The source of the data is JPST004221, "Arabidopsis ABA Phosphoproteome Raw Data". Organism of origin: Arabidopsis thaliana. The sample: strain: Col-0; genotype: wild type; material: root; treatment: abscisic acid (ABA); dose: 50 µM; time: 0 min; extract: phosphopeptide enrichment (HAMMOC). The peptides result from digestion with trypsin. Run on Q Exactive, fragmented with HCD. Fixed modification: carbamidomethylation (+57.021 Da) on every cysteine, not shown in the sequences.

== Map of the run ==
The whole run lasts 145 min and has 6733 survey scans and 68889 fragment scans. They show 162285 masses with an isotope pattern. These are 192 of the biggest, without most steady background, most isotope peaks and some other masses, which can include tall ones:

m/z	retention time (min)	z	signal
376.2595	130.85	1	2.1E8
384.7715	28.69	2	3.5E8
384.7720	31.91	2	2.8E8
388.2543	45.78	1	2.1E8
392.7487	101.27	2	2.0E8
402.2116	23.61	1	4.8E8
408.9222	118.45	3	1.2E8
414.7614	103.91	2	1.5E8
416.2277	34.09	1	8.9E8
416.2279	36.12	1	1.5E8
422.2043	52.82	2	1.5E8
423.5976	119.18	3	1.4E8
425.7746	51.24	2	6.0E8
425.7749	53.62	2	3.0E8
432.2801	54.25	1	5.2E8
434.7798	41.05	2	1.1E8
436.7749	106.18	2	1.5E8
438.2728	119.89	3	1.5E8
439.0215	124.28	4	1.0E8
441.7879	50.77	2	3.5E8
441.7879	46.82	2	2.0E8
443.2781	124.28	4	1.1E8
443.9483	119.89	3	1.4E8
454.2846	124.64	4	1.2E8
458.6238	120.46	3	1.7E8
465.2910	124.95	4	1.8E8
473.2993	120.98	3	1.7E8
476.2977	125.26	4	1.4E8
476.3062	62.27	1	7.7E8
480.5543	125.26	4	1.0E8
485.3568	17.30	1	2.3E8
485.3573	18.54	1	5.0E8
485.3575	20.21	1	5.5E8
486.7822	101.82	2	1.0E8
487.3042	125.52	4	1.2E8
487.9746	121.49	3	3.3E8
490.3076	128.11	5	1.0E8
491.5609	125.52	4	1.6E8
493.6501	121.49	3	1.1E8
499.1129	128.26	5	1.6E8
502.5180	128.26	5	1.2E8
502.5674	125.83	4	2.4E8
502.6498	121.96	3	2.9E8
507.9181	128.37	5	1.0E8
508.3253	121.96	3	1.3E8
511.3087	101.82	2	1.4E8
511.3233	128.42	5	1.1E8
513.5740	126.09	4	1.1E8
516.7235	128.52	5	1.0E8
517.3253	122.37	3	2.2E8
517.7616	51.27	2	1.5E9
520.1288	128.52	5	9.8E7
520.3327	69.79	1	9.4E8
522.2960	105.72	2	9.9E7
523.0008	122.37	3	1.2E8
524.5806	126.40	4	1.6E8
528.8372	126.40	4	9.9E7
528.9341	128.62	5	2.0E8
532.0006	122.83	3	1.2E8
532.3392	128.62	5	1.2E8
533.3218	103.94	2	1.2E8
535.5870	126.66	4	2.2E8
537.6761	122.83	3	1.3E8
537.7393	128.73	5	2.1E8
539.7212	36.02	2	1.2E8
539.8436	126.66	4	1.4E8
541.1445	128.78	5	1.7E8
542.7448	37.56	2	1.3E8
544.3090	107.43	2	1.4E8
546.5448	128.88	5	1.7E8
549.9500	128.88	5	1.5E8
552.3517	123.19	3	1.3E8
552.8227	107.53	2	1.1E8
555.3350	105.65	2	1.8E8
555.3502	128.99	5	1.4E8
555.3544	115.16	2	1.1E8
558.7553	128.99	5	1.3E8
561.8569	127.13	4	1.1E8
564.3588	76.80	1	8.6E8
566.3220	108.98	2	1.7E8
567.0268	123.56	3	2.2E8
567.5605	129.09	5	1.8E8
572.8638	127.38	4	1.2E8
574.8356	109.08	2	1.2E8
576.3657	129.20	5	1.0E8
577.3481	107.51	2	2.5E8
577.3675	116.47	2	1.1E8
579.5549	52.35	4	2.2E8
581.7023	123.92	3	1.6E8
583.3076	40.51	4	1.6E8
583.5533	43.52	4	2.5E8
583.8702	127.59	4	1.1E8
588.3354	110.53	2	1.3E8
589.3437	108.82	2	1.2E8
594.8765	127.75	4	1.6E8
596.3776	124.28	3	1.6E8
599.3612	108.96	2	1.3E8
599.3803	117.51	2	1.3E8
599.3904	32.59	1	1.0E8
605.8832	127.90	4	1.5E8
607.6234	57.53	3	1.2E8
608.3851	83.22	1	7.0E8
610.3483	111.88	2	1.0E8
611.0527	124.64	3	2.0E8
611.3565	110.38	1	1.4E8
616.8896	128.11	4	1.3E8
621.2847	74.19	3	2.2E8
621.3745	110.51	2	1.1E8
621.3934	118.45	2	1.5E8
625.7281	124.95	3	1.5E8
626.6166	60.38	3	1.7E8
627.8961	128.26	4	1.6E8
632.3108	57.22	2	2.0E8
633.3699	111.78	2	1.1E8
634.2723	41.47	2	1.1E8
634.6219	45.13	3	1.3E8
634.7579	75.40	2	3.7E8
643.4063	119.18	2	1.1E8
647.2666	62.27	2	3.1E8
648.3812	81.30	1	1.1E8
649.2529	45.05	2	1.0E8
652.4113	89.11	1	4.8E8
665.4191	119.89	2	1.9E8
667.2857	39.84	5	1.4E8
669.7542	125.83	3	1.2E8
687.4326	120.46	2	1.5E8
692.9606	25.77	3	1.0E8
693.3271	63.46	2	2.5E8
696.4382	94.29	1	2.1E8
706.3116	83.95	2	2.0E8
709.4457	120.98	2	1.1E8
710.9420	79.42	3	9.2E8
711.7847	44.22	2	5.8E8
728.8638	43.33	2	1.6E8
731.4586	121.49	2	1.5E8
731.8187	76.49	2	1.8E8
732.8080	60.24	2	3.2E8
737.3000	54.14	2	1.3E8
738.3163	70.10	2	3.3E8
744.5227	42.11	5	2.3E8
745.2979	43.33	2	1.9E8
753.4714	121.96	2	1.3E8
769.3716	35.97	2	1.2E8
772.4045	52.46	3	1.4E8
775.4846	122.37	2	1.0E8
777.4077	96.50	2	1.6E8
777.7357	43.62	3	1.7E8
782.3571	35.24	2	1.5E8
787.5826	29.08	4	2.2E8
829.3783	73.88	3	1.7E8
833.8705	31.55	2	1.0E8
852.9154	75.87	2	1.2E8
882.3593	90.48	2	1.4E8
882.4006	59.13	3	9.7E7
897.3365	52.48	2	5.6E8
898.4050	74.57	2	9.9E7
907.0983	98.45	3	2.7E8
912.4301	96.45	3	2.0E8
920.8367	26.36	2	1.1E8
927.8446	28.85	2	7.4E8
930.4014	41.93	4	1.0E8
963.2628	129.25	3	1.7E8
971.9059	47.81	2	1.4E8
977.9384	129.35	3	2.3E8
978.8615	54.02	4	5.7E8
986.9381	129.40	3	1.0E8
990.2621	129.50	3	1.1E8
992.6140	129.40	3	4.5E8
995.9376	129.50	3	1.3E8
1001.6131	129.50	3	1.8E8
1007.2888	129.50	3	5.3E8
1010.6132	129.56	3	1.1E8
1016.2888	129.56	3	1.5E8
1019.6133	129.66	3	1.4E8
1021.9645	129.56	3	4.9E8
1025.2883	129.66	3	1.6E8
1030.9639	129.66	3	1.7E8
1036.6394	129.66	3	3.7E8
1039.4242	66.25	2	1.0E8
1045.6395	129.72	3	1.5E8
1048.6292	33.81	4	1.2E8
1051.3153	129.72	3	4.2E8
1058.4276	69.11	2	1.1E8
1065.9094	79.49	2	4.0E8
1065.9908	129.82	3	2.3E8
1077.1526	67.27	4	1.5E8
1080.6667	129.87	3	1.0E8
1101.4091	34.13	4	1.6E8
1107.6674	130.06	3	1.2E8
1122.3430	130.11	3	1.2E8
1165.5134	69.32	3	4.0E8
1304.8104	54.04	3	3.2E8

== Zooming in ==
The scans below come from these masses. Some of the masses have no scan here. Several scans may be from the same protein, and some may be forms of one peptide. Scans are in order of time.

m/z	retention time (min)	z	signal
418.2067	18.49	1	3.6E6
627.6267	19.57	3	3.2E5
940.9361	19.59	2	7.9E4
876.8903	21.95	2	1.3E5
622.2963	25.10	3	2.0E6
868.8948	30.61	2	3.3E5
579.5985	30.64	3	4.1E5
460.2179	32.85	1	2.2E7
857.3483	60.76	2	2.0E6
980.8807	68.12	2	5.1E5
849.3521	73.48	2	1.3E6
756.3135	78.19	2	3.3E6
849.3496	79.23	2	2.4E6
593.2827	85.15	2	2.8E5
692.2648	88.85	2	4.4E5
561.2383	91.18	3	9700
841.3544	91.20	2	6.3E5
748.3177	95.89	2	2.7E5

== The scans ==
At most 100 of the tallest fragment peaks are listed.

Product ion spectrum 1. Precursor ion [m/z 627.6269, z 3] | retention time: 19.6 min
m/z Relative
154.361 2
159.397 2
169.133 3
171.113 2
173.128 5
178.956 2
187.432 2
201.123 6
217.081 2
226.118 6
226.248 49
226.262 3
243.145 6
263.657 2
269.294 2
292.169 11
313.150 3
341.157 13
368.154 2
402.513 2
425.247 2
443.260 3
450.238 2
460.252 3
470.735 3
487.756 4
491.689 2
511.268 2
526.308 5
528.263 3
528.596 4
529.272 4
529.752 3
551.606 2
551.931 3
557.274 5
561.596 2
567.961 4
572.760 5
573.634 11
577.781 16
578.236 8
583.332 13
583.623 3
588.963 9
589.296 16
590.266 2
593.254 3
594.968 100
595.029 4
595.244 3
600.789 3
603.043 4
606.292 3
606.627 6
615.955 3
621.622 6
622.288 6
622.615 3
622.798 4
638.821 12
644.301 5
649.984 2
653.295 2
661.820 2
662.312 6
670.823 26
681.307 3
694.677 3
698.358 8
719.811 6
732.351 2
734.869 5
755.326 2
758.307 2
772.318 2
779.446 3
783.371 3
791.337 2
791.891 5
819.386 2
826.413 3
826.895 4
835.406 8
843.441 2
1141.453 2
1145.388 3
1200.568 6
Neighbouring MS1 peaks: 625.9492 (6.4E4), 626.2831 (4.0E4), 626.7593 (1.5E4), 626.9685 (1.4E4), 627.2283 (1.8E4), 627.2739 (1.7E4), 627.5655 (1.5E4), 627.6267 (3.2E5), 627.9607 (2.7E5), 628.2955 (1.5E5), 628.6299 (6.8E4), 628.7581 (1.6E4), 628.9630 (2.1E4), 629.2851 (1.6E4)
Rank 1: LSNKPVGM(+15.99)NQDGPGS(+79.97)RK
Assignment confidence: almost certain
Protein: Ethylene-insensitive protein 2 (EIN2, Q9S814)
Peak labels: a2 at 173.13, b2 at 201.12, internal NK at 243.15, y5-98^2 at 263.66, y6-98^2 at 292.17, y6^2 at 341.16, b4-18 at 425.25, b4 at 443.26, b9-17^2 at 470.74, y5-98 at 526.31, y11-98^2 at 572.76, y6-98 at 583.33, p-98^3 at 594.97, b11^2 at 600.79, p-64^3 at 606.29, p-64^3 13C at 606.63, p-18^3 at 621.62, y12-98^2 at 622.29, y13-98^2 at 670.82, y6 at 681.31, y7-98 at 698.36, y13^2 at 719.81, y14-98^2 at 734.87, b8-64 at 779.45, y15-98^2 at 791.89, b8-17 at 826.41, y16-98^2 at 835.41, b8 at 843.44, b11 at 1200.57

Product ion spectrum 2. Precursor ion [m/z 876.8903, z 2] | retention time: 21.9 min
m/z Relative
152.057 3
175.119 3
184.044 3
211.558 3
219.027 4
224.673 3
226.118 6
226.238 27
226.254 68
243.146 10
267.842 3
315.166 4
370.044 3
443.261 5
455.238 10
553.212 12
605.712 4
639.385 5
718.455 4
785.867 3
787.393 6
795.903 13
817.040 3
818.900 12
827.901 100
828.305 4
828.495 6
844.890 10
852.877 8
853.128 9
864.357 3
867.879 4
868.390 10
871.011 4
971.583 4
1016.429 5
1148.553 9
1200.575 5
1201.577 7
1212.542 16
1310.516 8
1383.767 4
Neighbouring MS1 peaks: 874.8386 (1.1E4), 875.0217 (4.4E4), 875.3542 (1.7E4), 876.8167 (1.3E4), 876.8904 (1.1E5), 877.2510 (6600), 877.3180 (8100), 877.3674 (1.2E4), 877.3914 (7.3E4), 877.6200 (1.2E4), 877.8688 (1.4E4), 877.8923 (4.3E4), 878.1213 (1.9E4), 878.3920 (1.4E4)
Compared with scan 1, this peptide measures about 128.09 Da lighter. Recurring here: that scan's b4 and b11. Moved by the same mass: that scan's y6 to 553.21 (y5 here).
Rank 1: LSNKPVGM(+15.99)NQDGPGS(+79.97)R
Assignment confidence: highly likely
Protein: Ethylene-insensitive protein 2 (EIN2, Q9S814)
Peak labels: y1 at 175.12, internal NK at 243.15, b3 at 315.17, b4 at 443.26, y5-98 at 455.24, y5 at 553.21, b6 at 639.39, p-98^2 at 827.90, p-64^2 at 844.89, p-18^2 at 867.88, y10-98 at 1016.43, b11 at 1200.58, b11 13C at 1201.58, y12-98 at 1212.54, y12 at 1310.52

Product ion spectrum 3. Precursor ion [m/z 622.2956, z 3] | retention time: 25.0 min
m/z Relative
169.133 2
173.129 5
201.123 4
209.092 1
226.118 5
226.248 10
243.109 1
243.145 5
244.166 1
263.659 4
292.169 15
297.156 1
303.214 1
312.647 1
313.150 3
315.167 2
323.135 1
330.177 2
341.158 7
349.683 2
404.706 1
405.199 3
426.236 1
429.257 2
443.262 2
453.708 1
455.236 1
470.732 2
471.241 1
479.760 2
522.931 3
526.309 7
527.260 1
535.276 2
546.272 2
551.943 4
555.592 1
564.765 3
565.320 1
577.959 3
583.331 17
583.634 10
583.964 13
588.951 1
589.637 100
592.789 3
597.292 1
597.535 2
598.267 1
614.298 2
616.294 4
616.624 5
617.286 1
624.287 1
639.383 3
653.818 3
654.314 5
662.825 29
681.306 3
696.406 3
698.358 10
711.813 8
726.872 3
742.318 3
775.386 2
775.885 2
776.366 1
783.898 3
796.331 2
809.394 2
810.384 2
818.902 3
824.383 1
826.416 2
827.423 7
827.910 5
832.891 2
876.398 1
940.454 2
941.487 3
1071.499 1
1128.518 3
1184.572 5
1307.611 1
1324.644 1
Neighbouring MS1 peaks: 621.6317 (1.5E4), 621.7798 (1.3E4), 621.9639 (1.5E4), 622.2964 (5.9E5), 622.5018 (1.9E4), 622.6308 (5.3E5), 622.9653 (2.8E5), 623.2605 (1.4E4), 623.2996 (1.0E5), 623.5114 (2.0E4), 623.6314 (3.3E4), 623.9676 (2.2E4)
Relative to scan 1, this peptide measures about 15.99 Da lighter. Shared peaks include scan 1's b2, b4, y6 and y6^2. Shifted by that mass, divided by the ion's charge: that scan's b11 to 1184.57, b11^2 to 592.79, y13^2 to 711.81.
Rank 1: LSNKPVGMNQDGPGS(+79.97)RK
Assignment confidence: almost certain
Protein: Ethylene-insensitive protein 2 (EIN2, Q9S814)
Peak labels: a2 at 173.13, b2 at 201.12, internal NQ at 243.11, internal NK at 243.15, y5-98^2 at 263.66, y6-98^2 at 292.17, b3-18 at 297.16, y2 at 303.21, y5^2 at 312.65, b3 at 315.17, internal SNK at 330.18, y6^2 at 341.16, y7-98^2 at 349.68, b4-17 at 426.24, y4-98 at 429.26, b4 at 443.26, y9-98^2 at 470.73, y5-98 at 526.31, b10^2 at 535.28, y15^3 at 555.59, y11-98^2 at 564.77, y6-98 at 583.33, p-98^3 at 589.64, b11^2 at 592.79, y12-98^2 at 614.30, p-18^3 at 616.29, p-17^3 at 616.62, y5 at 624.29, b6 at 639.38, y13-98^2 at 662.83, y6 at 681.31, b7 at 696.41, y7-98 at 698.36, y13^2 at 711.81, y14-98^2 at 726.87, y15-98^2 at 783.90, y7 at 796.33, y8-98 at 826.42, y16^2 at 876.40, y9-98 at 940.45, b9 at 941.49, y10-98 at 1071.50, y11-98 at 1128.52, b11 at 1184.57, y13-98 at 1324.64

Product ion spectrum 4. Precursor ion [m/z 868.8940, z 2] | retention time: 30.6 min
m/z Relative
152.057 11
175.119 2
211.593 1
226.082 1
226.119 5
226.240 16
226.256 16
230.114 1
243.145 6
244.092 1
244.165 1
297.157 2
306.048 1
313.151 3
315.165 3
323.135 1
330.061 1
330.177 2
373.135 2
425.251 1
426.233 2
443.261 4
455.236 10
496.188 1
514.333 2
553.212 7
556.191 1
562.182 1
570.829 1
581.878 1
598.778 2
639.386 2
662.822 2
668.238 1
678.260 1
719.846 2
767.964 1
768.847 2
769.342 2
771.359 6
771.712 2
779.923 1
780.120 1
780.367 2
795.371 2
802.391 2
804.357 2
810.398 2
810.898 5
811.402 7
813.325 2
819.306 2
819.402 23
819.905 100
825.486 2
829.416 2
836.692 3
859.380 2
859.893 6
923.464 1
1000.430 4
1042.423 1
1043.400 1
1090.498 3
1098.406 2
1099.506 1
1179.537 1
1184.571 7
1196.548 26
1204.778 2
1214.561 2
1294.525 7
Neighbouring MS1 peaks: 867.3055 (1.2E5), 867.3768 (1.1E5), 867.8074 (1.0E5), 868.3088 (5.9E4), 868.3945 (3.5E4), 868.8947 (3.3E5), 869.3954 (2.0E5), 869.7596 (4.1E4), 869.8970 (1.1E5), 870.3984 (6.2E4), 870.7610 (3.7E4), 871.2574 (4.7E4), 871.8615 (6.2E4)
Relative to scan 2, the neutral mass is about 15.99 Da lighter. Shared peaks include scan 2's b3, b4, b6, y1 and y5. Moved by the same mass: that scan's b11 to 1184.57, y12 to 1294.53.
Rank 1: LSNKPVGMNQDGPGS(+79.97)R
Assignment confidence: almost certain
Protein: Ethylene-insensitive protein 2 (EIN2, Q9S814)
Peak labels: y1 at 175.12, internal NK at 243.15, internal QD at 244.09, b3-18 at 297.16, b3 at 315.17, internal SNK at 330.18, b4-18 at 425.25, b4-17 at 426.23, b4 at 443.26, y5-98 at 455.24, y4 at 496.19, y5 at 553.21, y12-98^2 at 598.78, b6 at 639.39, y13-98^2 at 662.82, y6 at 668.24, y14-98^2 at 719.85, p-98^2 at 819.91, p-18^2 at 859.89, b9-18 at 923.46, y10-98 at 1000.43, y10 at 1098.41, y11-98 at 1099.51, b11 at 1184.57, y12-98 at 1196.55, y12 at 1294.53

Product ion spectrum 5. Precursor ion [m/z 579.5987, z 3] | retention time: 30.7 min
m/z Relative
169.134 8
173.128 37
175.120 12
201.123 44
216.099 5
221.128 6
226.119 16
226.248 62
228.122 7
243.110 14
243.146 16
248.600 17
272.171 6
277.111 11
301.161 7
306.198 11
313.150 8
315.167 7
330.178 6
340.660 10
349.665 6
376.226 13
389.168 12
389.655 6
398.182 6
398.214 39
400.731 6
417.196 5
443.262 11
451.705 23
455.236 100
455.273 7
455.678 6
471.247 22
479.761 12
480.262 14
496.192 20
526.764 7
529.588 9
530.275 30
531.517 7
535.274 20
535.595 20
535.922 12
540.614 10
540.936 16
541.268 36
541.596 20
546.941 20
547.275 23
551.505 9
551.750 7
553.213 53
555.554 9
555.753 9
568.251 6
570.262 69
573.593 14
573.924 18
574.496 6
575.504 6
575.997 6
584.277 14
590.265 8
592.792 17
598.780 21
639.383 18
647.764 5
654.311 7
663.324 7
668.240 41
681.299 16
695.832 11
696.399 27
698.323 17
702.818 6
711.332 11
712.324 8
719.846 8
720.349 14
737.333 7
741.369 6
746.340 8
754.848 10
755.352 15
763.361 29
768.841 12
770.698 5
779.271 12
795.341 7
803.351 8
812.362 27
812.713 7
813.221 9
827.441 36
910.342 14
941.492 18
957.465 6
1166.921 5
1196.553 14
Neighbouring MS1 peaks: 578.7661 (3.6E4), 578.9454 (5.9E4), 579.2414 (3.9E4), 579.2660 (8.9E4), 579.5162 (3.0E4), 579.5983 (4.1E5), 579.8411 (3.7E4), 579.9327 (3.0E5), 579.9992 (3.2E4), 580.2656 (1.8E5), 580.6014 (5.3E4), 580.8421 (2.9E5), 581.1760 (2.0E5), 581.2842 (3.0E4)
The same neutral mass as scan 4, in a different charge state and at about the same time. The peaks in common include that scan's b3, b4, b6, y1, y4, y5 and y6.
Rank 1: LSNKPVGMNQDGPGS(+79.97)R
Assignment confidence: almost certain
Protein: Ethylene-insensitive protein 2 (EIN2, Q9S814)
Peak labels: a2 at 173.13, y1 at 175.12, b2 at 201.12, y5-98^2 at 228.12, internal NQ at 243.11, internal NK at 243.15, y4^2 at 248.60, y5^2 at 277.11, y3-98 at 301.16, b3 at 315.17, internal SNK at 330.18, y7-98^2 at 349.67, y4-98 at 398.21, b4 at 443.26, y5-98 at 455.24, y8^2 at 455.68, b9^2 at 471.25, y4 at 496.19, b10-17^2 at 526.76, b10^2 at 535.27, p-98^3 at 546.94, p-98^3 13C at 547.28, y5 at 553.21, y6-98 at 570.26, p-18^3 at 573.59, p-17^3 at 573.92, b11-17^2 at 584.28, b11^2 at 592.79, y12-98^2 at 598.78, b6 at 639.38, y12^2 at 647.76, y6 at 668.24, b7 at 696.40, y7-98 at 698.32, y14-98^2 at 719.85, y15-98^2 at 763.36, y14^2 at 768.84, y7-17 at 779.27, y15-18^2 at 803.35, b8 at 827.44, y8 at 910.34, b9 at 941.49, y12-98 at 1196.55

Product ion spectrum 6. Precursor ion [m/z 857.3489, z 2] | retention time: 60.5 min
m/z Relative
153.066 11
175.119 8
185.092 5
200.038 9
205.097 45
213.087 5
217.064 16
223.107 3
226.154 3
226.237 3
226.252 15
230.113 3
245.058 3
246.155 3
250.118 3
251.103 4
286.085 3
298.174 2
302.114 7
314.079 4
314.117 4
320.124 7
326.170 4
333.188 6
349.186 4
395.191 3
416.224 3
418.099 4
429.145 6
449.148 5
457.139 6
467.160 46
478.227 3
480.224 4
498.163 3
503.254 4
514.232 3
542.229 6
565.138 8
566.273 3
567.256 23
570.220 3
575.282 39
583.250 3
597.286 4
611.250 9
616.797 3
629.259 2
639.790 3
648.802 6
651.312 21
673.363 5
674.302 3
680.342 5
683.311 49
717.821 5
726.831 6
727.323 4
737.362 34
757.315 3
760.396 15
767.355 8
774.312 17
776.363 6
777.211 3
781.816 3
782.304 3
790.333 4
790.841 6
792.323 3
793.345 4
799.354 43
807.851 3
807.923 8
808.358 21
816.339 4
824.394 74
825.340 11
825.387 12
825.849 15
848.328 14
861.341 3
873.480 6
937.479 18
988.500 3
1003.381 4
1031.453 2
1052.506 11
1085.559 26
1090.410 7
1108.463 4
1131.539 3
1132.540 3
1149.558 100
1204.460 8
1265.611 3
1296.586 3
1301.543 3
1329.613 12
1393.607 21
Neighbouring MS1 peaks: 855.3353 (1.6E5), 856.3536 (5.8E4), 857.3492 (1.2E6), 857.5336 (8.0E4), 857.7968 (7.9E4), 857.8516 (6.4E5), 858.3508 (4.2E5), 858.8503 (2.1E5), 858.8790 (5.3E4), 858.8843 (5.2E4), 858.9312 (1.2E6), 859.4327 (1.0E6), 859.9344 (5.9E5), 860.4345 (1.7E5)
Rank 1: YSS(+79.97)M(+15.99)PDISGLSM(+15.99)SAR
Assignment confidence: almost certain
Protein: Ethylene-insensitive protein 2 (EIN2, Q9S814)
Peak labels: y1 at 175.12, internal PD-28 at 185.09, internal PD at 213.09, a2 at 223.11, y2 at 246.16, b2 at 251.10, b3-98 at 320.12, internal PDI at 326.17, y3 at 333.19, y4-64 at 416.22, b3 at 418.10, b4-98 at 467.16, y4 at 480.22, y5-64 at 503.25, b4 at 565.14, y11-18^2 at 566.27, y5 at 567.26, y11^2 at 575.28, y12-64^2 at 616.80, y12-18^2 at 639.79, y12^2 at 648.80, y7-64 at 673.36, y6 at 680.34, y13-98^2 at 683.31, y14-98^2 at 726.83, y7 at 737.36, y8-64 at 760.40, b6 at 777.21, b7-98 at 792.32, p-98^2 at 808.36, y8 at 824.39, y9-64 at 873.48, y9 at 937.48, y10-64 at 988.50, y10 at 1052.51, y11-64 at 1085.56, y11-18 at 1131.54, y11-17 at 1132.54, y11 at 1149.56, y12 at 1296.59

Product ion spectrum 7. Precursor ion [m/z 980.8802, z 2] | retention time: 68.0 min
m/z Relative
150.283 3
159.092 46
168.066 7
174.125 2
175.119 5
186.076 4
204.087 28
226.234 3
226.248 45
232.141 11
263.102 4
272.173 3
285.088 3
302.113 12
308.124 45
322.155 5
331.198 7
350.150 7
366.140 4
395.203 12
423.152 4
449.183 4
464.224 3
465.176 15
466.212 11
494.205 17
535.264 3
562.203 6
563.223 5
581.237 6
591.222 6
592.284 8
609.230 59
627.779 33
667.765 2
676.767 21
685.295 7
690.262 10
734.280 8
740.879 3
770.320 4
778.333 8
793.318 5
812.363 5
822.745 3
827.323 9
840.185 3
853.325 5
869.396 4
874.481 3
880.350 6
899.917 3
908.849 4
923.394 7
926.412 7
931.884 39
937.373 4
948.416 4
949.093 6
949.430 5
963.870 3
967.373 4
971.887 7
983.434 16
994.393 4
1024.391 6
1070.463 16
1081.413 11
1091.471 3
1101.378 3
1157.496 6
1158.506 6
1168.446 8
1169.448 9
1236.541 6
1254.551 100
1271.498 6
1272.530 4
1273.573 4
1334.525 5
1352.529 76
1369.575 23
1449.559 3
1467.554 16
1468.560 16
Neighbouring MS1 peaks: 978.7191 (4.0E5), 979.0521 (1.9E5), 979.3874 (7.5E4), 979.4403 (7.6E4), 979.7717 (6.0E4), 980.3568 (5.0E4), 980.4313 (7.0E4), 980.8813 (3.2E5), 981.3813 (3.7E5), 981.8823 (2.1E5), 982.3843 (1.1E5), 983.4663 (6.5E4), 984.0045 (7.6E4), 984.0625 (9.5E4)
Rank 1: SGYWDPSSGGGGYGAS(+79.97)YGR
Assignment confidence: almost certain
Protein: Ethylene-insensitive protein 2 (EIN2, Q9S814)
Peak labels: imm(W) at 159.09, y1 at 175.12, y2 at 232.14, internal WD at 302.11, b3 at 308.12, internal YW-28 at 322.16, internal YW at 350.15, y3 at 395.20, y4-98 at 464.22, internal YWD at 465.18, a4 at 466.21, b4 at 494.21, y5-98 at 535.26, y4 at 562.20, a5 at 581.24, b5-18 at 591.22, y6-98 at 592.28, b5 at 609.23, y14-98^2 at 627.78, y14-18^2 at 667.77, y14^2 at 676.77, y15-98^2 at 685.30, y6 at 690.26, y15^2 at 734.28, y16-98^2 at 778.33, b7 at 793.32, y8-98 at 812.36, y16^2 at 827.32, y7 at 853.33, y9-98 at 869.40, b8 at 880.35, y17^2 at 908.85, y10-98 at 926.41, p-98^2 at 931.88, b9 at 937.37, y9 at 967.37, y11-98 at 983.43, b10 at 994.39, y10 at 1024.39, y12-98 at 1070.46, y11 at 1081.41, y13-98 at 1157.50, y13-98 13C at 1158.51, y12 at 1168.45, y12 13C at 1169.45, y14-98 at 1254.55, b13 at 1271.50, y14-18 at 1334.53, y14 at 1352.53, y15-98 at 1369.58, y15-18 at 1449.56, y15 at 1467.55, y15 13C at 1468.56

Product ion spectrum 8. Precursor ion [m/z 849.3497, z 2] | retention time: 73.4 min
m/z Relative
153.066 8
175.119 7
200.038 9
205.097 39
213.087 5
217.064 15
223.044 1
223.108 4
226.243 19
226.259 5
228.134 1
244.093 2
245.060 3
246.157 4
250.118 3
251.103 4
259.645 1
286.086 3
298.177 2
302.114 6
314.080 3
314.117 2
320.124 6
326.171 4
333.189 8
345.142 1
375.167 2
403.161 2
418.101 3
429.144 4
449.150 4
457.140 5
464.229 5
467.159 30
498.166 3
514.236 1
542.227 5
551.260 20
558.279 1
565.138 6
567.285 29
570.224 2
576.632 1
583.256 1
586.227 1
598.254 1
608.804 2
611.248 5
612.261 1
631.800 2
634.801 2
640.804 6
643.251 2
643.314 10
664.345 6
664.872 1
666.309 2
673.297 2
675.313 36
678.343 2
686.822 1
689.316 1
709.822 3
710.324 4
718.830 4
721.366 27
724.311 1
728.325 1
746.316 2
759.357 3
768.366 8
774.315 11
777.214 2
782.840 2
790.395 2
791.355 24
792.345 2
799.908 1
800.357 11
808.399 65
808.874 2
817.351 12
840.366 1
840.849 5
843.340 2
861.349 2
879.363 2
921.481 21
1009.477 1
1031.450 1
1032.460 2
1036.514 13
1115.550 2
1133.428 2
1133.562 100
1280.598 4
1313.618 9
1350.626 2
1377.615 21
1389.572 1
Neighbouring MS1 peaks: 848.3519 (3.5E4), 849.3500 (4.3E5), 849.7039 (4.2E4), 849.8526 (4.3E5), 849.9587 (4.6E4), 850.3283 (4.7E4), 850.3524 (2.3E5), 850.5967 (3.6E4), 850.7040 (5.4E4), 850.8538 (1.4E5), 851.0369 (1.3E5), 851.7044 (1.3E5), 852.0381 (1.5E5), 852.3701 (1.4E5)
Compared with scan 6, this peptide measures about 16.00 Da lighter. Recurring here: that scan's b2, b3, b4, b6, y1, y2 and y3. Shifted by that mass: that scan's y4 to 464.23, y5 to 551.26, y6 to 664.35, y7 to 721.37, y8 to 808.40.
Rank 1: YSS(+79.97)M(+15.99)PDISGLSMSAR
Assignment confidence: almost certain
Protein: Ethylene-insensitive protein 2 (EIN2, Q9S814)
Peak labels: y1 at 175.12, internal PD at 213.09, a2 at 223.11, y2 at 246.16, b2 at 251.10, b3-98 at 320.12, internal PDI at 326.17, y3 at 333.19, b3 at 418.10, y4 at 464.23, b4-98 at 467.16, y5 at 551.26, y11-18^2 at 558.28, b4 at 565.14, y11^2 at 567.29, y12-64^2 at 608.80, y12-18^2 at 631.80, y12^2 at 640.80, y6 at 664.35, y13-98^2 at 675.31, y14-98^2 at 718.83, y7 at 721.37, b6 at 777.21, y8-18 at 790.40, p-98^2 at 800.36, y8 at 808.40, p-64^2 at 817.35, b8-98 at 879.36, y9 at 921.48, y10 at 1036.51, y11-18 at 1115.55, y11 at 1133.56, y12 at 1280.60

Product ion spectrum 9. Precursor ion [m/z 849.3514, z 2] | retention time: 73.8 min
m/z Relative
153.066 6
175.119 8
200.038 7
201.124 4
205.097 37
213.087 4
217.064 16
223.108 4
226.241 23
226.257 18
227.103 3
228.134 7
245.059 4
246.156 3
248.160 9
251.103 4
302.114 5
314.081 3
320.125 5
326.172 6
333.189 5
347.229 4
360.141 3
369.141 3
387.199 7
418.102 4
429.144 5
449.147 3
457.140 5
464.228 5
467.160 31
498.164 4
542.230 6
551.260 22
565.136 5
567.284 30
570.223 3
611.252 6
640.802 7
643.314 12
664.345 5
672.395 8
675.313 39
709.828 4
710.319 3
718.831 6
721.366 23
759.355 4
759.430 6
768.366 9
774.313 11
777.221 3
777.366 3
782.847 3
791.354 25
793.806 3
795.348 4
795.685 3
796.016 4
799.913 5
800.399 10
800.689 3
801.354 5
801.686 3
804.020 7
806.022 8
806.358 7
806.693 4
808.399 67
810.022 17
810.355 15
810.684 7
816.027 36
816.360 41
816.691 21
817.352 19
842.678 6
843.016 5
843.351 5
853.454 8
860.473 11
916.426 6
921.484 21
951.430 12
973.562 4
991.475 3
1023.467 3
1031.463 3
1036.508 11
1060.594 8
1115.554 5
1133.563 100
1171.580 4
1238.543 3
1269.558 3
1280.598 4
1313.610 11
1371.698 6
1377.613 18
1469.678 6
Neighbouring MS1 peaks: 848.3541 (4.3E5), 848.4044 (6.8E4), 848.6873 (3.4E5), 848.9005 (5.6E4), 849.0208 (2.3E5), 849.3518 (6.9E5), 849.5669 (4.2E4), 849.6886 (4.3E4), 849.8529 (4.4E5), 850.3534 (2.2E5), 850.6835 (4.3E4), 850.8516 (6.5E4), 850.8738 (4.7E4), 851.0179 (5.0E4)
Same precursor as scan 8 and at about the same time. Shared peaks include that scan's y7, y8, y9, y10, y11, y11^2, y12 and y12^2.
Rank 1: YSS(+79.97)M(+15.99)PDISGLSMSAR
Assignment confidence: almost certain
Protein: Ethylene-insensitive protein 2 (EIN2, Q9S814)
Peak labels: y1 at 175.12, a2 at 223.11, y2 at 246.16, b2 at 251.10, b3-98 at 320.13, internal PDI at 326.17, y3 at 333.19, b3 at 418.10, y4 at 464.23, b4-98 at 467.16, y5 at 551.26, b4 at 565.14, y11^2 at 567.28, y12^2 at 640.80, y6 at 664.35, y13-98^2 at 675.31, y14-98^2 at 718.83, y7 at 721.37, b6 at 777.22, y8 at 808.40, p-64^2 at 817.35, y9 at 921.48, y10 at 1036.51, y11-18 at 1115.55, y11 at 1133.56, y12 at 1280.60

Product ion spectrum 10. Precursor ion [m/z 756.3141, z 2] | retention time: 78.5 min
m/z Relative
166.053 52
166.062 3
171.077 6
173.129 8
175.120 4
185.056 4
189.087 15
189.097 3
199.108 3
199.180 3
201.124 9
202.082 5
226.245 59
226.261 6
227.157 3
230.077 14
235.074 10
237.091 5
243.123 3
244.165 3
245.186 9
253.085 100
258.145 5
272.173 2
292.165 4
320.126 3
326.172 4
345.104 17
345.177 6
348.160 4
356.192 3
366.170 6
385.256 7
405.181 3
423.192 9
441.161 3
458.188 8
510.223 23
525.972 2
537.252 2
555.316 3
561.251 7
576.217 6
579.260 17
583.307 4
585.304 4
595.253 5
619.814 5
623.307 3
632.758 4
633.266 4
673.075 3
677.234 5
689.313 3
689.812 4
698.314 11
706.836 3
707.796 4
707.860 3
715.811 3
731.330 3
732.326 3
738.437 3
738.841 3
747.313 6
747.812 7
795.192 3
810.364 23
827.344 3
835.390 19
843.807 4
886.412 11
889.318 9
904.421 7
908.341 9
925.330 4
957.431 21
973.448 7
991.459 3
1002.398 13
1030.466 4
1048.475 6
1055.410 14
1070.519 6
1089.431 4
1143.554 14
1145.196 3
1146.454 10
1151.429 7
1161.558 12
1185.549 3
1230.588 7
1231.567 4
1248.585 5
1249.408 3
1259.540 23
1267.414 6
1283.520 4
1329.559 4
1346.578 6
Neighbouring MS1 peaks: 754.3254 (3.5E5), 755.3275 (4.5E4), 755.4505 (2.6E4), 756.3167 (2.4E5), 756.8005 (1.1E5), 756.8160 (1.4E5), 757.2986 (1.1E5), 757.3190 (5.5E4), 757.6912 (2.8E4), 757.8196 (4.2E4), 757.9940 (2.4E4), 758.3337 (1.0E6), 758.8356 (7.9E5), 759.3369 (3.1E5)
Rank 1: KYSS(+79.97)MPDISGLSM(+15.99)
Assignment confidence: about even
Close rivals: KYS(+79.97)SMPDISGLSM(+15.99) (about even)
Protein: Ethylene-insensitive protein 2 (EIN2, Q9S814)
Peak labels under the best match: y1 at 166.05, internal IS-28 at 173.13, y2-64 at 189.09, internal IS at 201.12, y2-18 at 235.07, y2 at 253.09, internal ISG at 258.15, b2 at 292.17, internal PDI at 326.17, internal SGLS at 345.18, y3-18 at 348.16, y3 at 366.17, y4-18 at 405.18, y4 at 423.19, y5 at 510.22, b5-98 at 579.26, internal PDISGL at 583.31, y6 at 623.31, b5 at 677.23, p-18^2 at 747.31, p-18^2 13C at 747.81, y8 at 835.39, b7 at 889.32, b8-98 at 904.42, b9-98 at 991.46, b8 at 1002.40, b10-98 at 1048.48, b9 at 1089.43, b10 at 1146.45, b11-98 at 1161.56, b12-98 at 1248.59, b11 at 1259.54, b12 at 1346.58

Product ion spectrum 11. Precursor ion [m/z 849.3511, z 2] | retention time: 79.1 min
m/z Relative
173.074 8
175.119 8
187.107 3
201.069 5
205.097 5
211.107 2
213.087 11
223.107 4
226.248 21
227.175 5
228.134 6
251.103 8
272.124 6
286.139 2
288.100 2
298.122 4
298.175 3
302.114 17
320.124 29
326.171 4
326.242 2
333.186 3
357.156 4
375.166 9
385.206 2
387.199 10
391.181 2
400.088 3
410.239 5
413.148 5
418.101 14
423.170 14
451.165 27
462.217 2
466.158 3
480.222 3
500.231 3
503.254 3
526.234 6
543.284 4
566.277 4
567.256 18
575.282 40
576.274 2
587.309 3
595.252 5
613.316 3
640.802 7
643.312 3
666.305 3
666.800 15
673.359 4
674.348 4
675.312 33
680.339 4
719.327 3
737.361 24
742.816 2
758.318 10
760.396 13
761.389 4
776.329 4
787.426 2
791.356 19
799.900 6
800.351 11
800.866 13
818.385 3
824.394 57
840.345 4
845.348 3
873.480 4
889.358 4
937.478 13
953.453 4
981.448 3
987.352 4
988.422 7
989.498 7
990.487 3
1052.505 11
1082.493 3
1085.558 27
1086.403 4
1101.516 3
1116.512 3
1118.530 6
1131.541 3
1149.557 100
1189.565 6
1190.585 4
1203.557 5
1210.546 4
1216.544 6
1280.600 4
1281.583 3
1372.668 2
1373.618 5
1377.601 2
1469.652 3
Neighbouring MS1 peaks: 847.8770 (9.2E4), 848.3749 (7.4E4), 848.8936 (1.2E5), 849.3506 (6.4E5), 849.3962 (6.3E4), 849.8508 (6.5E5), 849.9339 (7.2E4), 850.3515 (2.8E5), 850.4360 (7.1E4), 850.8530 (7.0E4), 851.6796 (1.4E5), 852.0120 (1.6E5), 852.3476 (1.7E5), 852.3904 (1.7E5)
The same precursor as scan 9, but 5 min later. A modification may sit on another residue here, which would move the fragments between the two sites. Shared peaks include that scan's b2, b3, y1, y3, y12 and y12^2.
Rank 1: YSS(+79.97)MPDISGLSM(+15.99)SAR
Assignment confidence: almost certain
Protein: Ethylene-insensitive protein 2 (EIN2, Q9S814)
Peak labels: y1 at 175.12, internal PD at 213.09, a2 at 223.11, b2 at 251.10, b3-98 at 320.12, internal PDI at 326.17, y3 at 333.19, b3-18 at 400.09, b3 at 418.10, b4-98 at 451.17, y4-18 at 462.22, y4 at 480.22, y5-64 at 503.25, y11-64^2 at 543.28, y11-18^2 at 566.28, y5 at 567.26, y11^2 at 575.28, y12^2 at 640.80, y7-64 at 673.36, y13-98^2 at 675.31, y6 at 680.34, y7 at 737.36, y8-64 at 760.40, b7-98 at 776.33, y8 at 824.39, p-18^2 at 840.35, y9-64 at 873.48, y9 at 937.48, y10 at 1052.51, y11-64 at 1085.56, y11-18 at 1131.54, y11 at 1149.56, y12 at 1280.60
Apparently also in the isolation window: ILVYGATYGGELEDAK, 2+, precursor 849.93. Ions: b2 at 227.18, b3 at 326.24, y8 at 818.39, y9 at 981.45, y13 at 1373.62

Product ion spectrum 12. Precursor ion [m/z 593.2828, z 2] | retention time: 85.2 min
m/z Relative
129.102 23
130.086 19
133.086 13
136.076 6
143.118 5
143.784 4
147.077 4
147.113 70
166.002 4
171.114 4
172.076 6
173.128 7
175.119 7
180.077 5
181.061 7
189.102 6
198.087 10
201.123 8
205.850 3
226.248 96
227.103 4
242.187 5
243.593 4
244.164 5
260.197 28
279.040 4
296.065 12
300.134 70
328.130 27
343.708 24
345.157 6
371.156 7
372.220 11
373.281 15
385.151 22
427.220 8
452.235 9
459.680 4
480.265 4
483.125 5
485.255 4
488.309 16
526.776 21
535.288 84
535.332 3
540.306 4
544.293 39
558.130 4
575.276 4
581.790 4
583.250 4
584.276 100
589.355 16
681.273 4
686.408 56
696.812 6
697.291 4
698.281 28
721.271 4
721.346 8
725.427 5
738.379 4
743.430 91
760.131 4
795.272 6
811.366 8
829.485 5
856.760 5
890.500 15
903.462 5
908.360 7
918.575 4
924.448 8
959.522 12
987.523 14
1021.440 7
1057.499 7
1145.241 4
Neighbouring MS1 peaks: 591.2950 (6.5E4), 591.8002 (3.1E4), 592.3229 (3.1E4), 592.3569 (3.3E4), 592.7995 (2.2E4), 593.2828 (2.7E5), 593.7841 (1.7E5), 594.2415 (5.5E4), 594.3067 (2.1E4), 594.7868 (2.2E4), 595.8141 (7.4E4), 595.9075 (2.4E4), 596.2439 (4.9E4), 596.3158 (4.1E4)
Rank 1: QS(+79.97)FGPTDILK
Assignment confidence: almost certain
Protein: Two-pore potassium channel 1 (TPK1, Q8LBL1)
Peak labels: y1-18 at 129.10, y1-17 at 130.09, y1 at 147.11, b2-98 at 198.09, y2-18 at 242.19, y2 at 260.20, b2-17 at 279.04, b2 at 296.07, y6^2 at 343.71, b3-98 at 345.16, internal GPTD at 371.16, y7^2 at 372.22, y3 at 373.28, internal PTDI at 427.22, y9-98^2 at 480.27, b4-17 at 483.13, y4 at 488.31, internal PTDIL at 540.31, p-98^2 at 544.29, p-18^2 at 584.28, y5 at 589.36, y6 at 686.41, y7-18 at 725.43, y7 at 743.43, b7-18 at 795.27, y8 at 890.50, b8-18 at 908.36, y9-98 at 959.52, b9-18 at 1021.44, y9 at 1057.50

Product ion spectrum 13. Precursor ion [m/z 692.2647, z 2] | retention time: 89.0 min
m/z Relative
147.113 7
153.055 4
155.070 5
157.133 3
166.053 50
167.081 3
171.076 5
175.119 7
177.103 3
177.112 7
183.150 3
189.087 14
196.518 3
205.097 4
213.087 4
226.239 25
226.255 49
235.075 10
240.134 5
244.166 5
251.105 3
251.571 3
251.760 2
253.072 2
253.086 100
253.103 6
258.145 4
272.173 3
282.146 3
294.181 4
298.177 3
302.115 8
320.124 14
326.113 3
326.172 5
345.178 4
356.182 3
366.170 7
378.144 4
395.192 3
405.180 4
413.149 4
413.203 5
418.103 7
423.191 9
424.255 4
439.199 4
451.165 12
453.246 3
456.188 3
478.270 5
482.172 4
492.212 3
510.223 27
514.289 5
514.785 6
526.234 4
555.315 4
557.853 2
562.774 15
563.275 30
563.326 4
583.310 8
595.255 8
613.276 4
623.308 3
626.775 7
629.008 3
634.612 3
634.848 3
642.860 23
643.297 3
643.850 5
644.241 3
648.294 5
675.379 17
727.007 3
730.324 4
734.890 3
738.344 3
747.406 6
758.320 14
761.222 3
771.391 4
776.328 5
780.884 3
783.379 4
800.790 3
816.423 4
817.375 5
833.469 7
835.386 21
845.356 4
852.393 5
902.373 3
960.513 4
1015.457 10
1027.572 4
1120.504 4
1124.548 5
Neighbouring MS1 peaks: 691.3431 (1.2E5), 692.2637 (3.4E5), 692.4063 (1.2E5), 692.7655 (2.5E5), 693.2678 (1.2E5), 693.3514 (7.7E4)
Relative to scan 11, this peptide measures about 314.17 Da lighter. Shared peaks include scan 11's b2 and b3. Moved by the same mass: that scan's y4 to 166.05 (y1 here), y5 to 253.09 (y2 here), y6 to 366.17 (y3 here), y7 to 423.19 (y4 here), y8 to 510.22 (y5 here).
Rank 1: YSS(+79.97)MPDISGLSM(+15.99)
Assignment confidence: highly likely
Close rivals: YS(+79.97)SMPDISGLSM(+15.99) (less likely)
Protein: Ethylene-insensitive protein 2 (EIN2, Q9S814)
Peak labels under the best match: y1 at 166.05, y2-64 at 189.09, y2-18 at 235.08, internal ISG-18 at 240.13, b2 at 251.11, y2 at 253.09, internal ISG at 258.15, b3-98 at 320.12, internal PDI at 326.17, internal SGLS at 345.18, y3 at 366.17, y4-18 at 405.18, internal PDIS at 413.20, b3 at 418.10, y4 at 423.19, b4-98 at 451.17, y5-18 at 492.21, y5 at 510.22, internal PDISGL at 583.31, y6 at 623.31, b6 at 761.22, y8-64 at 771.39, b7-98 at 776.33, y8-18 at 817.38, y8 at 835.39, b11-98 at 1120.50

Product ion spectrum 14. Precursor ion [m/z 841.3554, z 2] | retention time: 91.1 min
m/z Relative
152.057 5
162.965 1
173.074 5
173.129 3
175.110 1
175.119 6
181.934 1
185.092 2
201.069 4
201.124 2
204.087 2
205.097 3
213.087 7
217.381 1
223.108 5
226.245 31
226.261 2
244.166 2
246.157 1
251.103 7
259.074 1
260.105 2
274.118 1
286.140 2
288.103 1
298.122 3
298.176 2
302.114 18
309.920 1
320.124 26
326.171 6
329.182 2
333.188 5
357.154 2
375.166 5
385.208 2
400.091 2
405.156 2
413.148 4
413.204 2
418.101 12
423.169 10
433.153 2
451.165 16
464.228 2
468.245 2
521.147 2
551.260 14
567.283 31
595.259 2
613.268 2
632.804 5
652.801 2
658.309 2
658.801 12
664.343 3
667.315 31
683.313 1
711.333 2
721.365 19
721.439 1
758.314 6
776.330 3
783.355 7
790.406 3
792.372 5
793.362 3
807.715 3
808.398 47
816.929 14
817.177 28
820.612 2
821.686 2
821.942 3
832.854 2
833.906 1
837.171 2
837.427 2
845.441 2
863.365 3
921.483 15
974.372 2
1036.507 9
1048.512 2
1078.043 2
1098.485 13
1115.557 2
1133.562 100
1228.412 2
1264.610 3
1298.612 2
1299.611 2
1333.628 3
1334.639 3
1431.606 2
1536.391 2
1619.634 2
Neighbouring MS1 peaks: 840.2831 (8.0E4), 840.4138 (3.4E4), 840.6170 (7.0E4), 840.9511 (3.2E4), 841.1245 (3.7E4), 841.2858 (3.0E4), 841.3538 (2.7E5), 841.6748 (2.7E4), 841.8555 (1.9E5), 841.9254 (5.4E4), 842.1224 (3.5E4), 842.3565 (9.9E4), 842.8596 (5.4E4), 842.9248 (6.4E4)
Relative to scan 8, the neutral mass is about 15.99 Da lighter. Recurring here: that scan's y5, y6, y7, y8, y9, y10, y11 and y11^2. Moved by the same mass, divided by the ion's charge: that scan's y12 to 1264.61, y12^2 to 632.80.
Rank 1: YSS(+79.97)MPDISGLSMSAR
Assignment confidence: almost certain
Protein: Ethylene-insensitive protein 2 (EIN2, Q9S814)
Peak labels: internal IS-28 at 173.13, y1 at 175.12, internal PD-28 at 185.09, internal IS at 201.12, internal PD at 213.09, a2 at 223.11, y2 at 246.16, b2 at 251.10, b3-98 at 320.12, internal PDI at 326.17, y3 at 333.19, b3-18 at 400.09, internal PDIS at 413.20, b3 at 418.10, b4-98 at 451.17, y4 at 464.23, y5 at 551.26, y11^2 at 567.28, y12^2 at 632.80, y6 at 664.34, y13-98^2 at 667.32, y7 at 721.37, b7-98 at 776.33, y8 at 808.40, b8-98 at 863.37, y9 at 921.48, y10 at 1036.51, y11-18 at 1115.56, y11 at 1133.56, y12 at 1264.61, y13-98 at 1333.63, y13-98 13C at 1334.64, y13 at 1431.61

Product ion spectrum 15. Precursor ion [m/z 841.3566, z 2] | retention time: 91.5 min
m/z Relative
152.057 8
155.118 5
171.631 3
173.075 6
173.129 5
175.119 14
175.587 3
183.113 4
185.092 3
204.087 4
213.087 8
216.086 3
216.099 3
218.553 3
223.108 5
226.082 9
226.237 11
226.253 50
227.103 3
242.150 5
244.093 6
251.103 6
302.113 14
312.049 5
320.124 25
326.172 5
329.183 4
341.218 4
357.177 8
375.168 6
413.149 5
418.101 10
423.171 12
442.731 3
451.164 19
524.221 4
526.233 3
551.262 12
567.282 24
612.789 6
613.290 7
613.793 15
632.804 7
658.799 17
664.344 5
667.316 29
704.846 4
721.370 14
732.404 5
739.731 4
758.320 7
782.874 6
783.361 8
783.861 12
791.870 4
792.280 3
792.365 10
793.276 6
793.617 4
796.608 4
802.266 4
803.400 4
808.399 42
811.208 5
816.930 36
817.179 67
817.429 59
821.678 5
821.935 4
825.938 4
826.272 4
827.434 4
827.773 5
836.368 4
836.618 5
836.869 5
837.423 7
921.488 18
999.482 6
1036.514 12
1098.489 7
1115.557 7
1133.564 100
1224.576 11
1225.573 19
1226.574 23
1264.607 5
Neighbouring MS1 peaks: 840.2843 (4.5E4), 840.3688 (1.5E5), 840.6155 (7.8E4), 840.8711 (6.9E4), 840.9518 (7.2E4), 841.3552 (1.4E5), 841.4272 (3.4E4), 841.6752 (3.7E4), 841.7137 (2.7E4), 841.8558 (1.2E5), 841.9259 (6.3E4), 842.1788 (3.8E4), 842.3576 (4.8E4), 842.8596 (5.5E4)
The same precursor as scan 14 and at about the same time. Shared peaks include that scan's y7, y8, y9, y10, y11, y11^2, y12 and y12^2.
Rank 1: YSS(+79.97)MPDISGLSMSAR
Assignment confidence: almost certain
Protein: Ethylene-insensitive protein 2 (EIN2, Q9S814)
Peak labels: y1 at 175.12, a2 at 223.11, b2 at 251.10, b3-98 at 320.12, internal PDI at 326.17, b3 at 418.10, b4-98 at 451.16, y5 at 551.26, y11^2 at 567.28, y12^2 at 632.80, y6 at 664.34, y13-98^2 at 667.32, y7 at 721.37, p-98^2 at 792.37, y8 at 808.40, y9 at 921.49, y10 at 1036.51, y11-18 at 1115.56, y11 at 1133.56, y12 at 1264.61

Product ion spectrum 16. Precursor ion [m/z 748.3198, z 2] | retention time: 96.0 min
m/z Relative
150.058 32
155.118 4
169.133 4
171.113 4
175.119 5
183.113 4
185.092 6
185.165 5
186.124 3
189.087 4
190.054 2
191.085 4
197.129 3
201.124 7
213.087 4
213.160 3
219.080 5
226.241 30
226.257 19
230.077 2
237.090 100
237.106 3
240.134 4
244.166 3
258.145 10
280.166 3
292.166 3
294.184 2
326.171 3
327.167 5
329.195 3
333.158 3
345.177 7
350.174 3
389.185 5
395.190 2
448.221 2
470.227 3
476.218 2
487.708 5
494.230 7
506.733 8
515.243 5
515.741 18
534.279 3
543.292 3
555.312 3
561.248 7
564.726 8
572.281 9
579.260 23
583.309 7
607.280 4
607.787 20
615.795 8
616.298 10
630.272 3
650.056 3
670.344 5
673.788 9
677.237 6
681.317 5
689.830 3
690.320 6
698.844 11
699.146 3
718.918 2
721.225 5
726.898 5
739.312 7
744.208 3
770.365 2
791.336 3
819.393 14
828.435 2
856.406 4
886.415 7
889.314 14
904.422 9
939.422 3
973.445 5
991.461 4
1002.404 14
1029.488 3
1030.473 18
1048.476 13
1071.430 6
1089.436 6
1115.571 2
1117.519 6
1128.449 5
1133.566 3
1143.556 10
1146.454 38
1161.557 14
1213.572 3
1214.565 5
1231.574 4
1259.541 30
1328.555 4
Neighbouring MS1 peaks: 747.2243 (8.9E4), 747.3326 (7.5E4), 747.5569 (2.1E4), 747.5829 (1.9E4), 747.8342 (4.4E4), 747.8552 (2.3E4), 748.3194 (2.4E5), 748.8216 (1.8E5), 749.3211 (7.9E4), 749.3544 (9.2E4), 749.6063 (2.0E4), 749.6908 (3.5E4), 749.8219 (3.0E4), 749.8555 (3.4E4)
Rank 1: KYSS(+79.97)MPDISGLSM
Assignment confidence: about even
Close rivals: KYS(+79.97)SMPDISGLSM (about even)
Protein: Ethylene-insensitive protein 2 (EIN2, Q9S814)
Peak labels under the best match: y1 at 150.06, internal GL at 171.11, internal IS-18 at 183.11, internal PD-28 at 185.09, internal IS at 201.12, internal PD at 213.09, y2-18 at 219.08, y2 at 237.09, internal ISG-18 at 240.13, internal ISG at 258.15, b2 at 292.17, internal PDI at 326.17, internal SGLS at 345.18, y3 at 350.17, y4-18 at 389.19, b4-98 at 448.22, internal PDISG at 470.23, y5-18 at 476.22, y5 at 494.23, b10-18^2 at 564.73, b5-98 at 579.26, internal PDISGL at 583.31, b11^2 at 630.27, b12^2 at 673.79, b5 at 677.24, p-18^2 at 739.31, b7-98 at 791.34, y8 at 819.39, b7 at 889.31, b8-98 at 904.42, b9-98 at 991.46, b8 at 1002.40, b10-98 at 1048.48, b9-18 at 1071.43, b9 at 1089.44, b10-18 at 1128.45, b10 at 1146.45, b11-98 at 1161.56, b11 at 1259.54, b12-18 at 1328.56

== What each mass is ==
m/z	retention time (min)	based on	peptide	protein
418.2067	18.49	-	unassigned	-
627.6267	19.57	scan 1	LSNKPVGM(+15.99)NQDGPGS(+79.97)RK	EIN2
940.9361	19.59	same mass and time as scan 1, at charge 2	LSNKPVGM(+15.99)NQDGPGS(+79.97)RK	EIN2
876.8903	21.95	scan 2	LSNKPVGM(+15.99)NQDGPGS(+79.97)R	EIN2
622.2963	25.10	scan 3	LSNKPVGMNQDGPGS(+79.97)RK	EIN2
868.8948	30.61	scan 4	LSNKPVGMNQDGPGS(+79.97)R	EIN2
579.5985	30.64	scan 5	LSNKPVGMNQDGPGS(+79.97)R	EIN2
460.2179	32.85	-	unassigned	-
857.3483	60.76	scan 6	YSS(+79.97)M(+15.99)PDISGLSM(+15.99)SAR	EIN2
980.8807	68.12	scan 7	SGYWDPSSGGGGYGAS(+79.97)YGR	EIN2
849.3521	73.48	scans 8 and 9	YSS(+79.97)M(+15.99)PDISGLSMSAR	EIN2
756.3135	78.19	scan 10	KYSS(+79.97)MPDISGLSM(+15.99) (site uncertain)	EIN2
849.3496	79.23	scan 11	YSS(+79.97)MPDISGLSM(+15.99)SAR	EIN2
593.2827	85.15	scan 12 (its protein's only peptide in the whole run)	QS(+79.97)FGPTDILK	TPK1 (rests on one peptide)
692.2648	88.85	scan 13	YSS(+79.97)MPDISGLSM(+15.99) (site uncertain)	EIN2
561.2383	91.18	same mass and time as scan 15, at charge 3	YSS(+79.97)MPDISGLSMSAR	EIN2
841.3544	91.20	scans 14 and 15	YSS(+79.97)MPDISGLSMSAR	EIN2
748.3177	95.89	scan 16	KYSS(+79.97)MPDISGLSM (site uncertain)	EIN2

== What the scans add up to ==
- Scans 1, 2, 3, 4, 5, 6, 7, 8, 9, 10, 11, 13, 14, 15 and 16: 6 peptides of Ethylene-insensitive protein 2 (EIN2, Q9S814). These scans cover residues 921-936, 945-963 and 1269-1285 of its 1294 residues.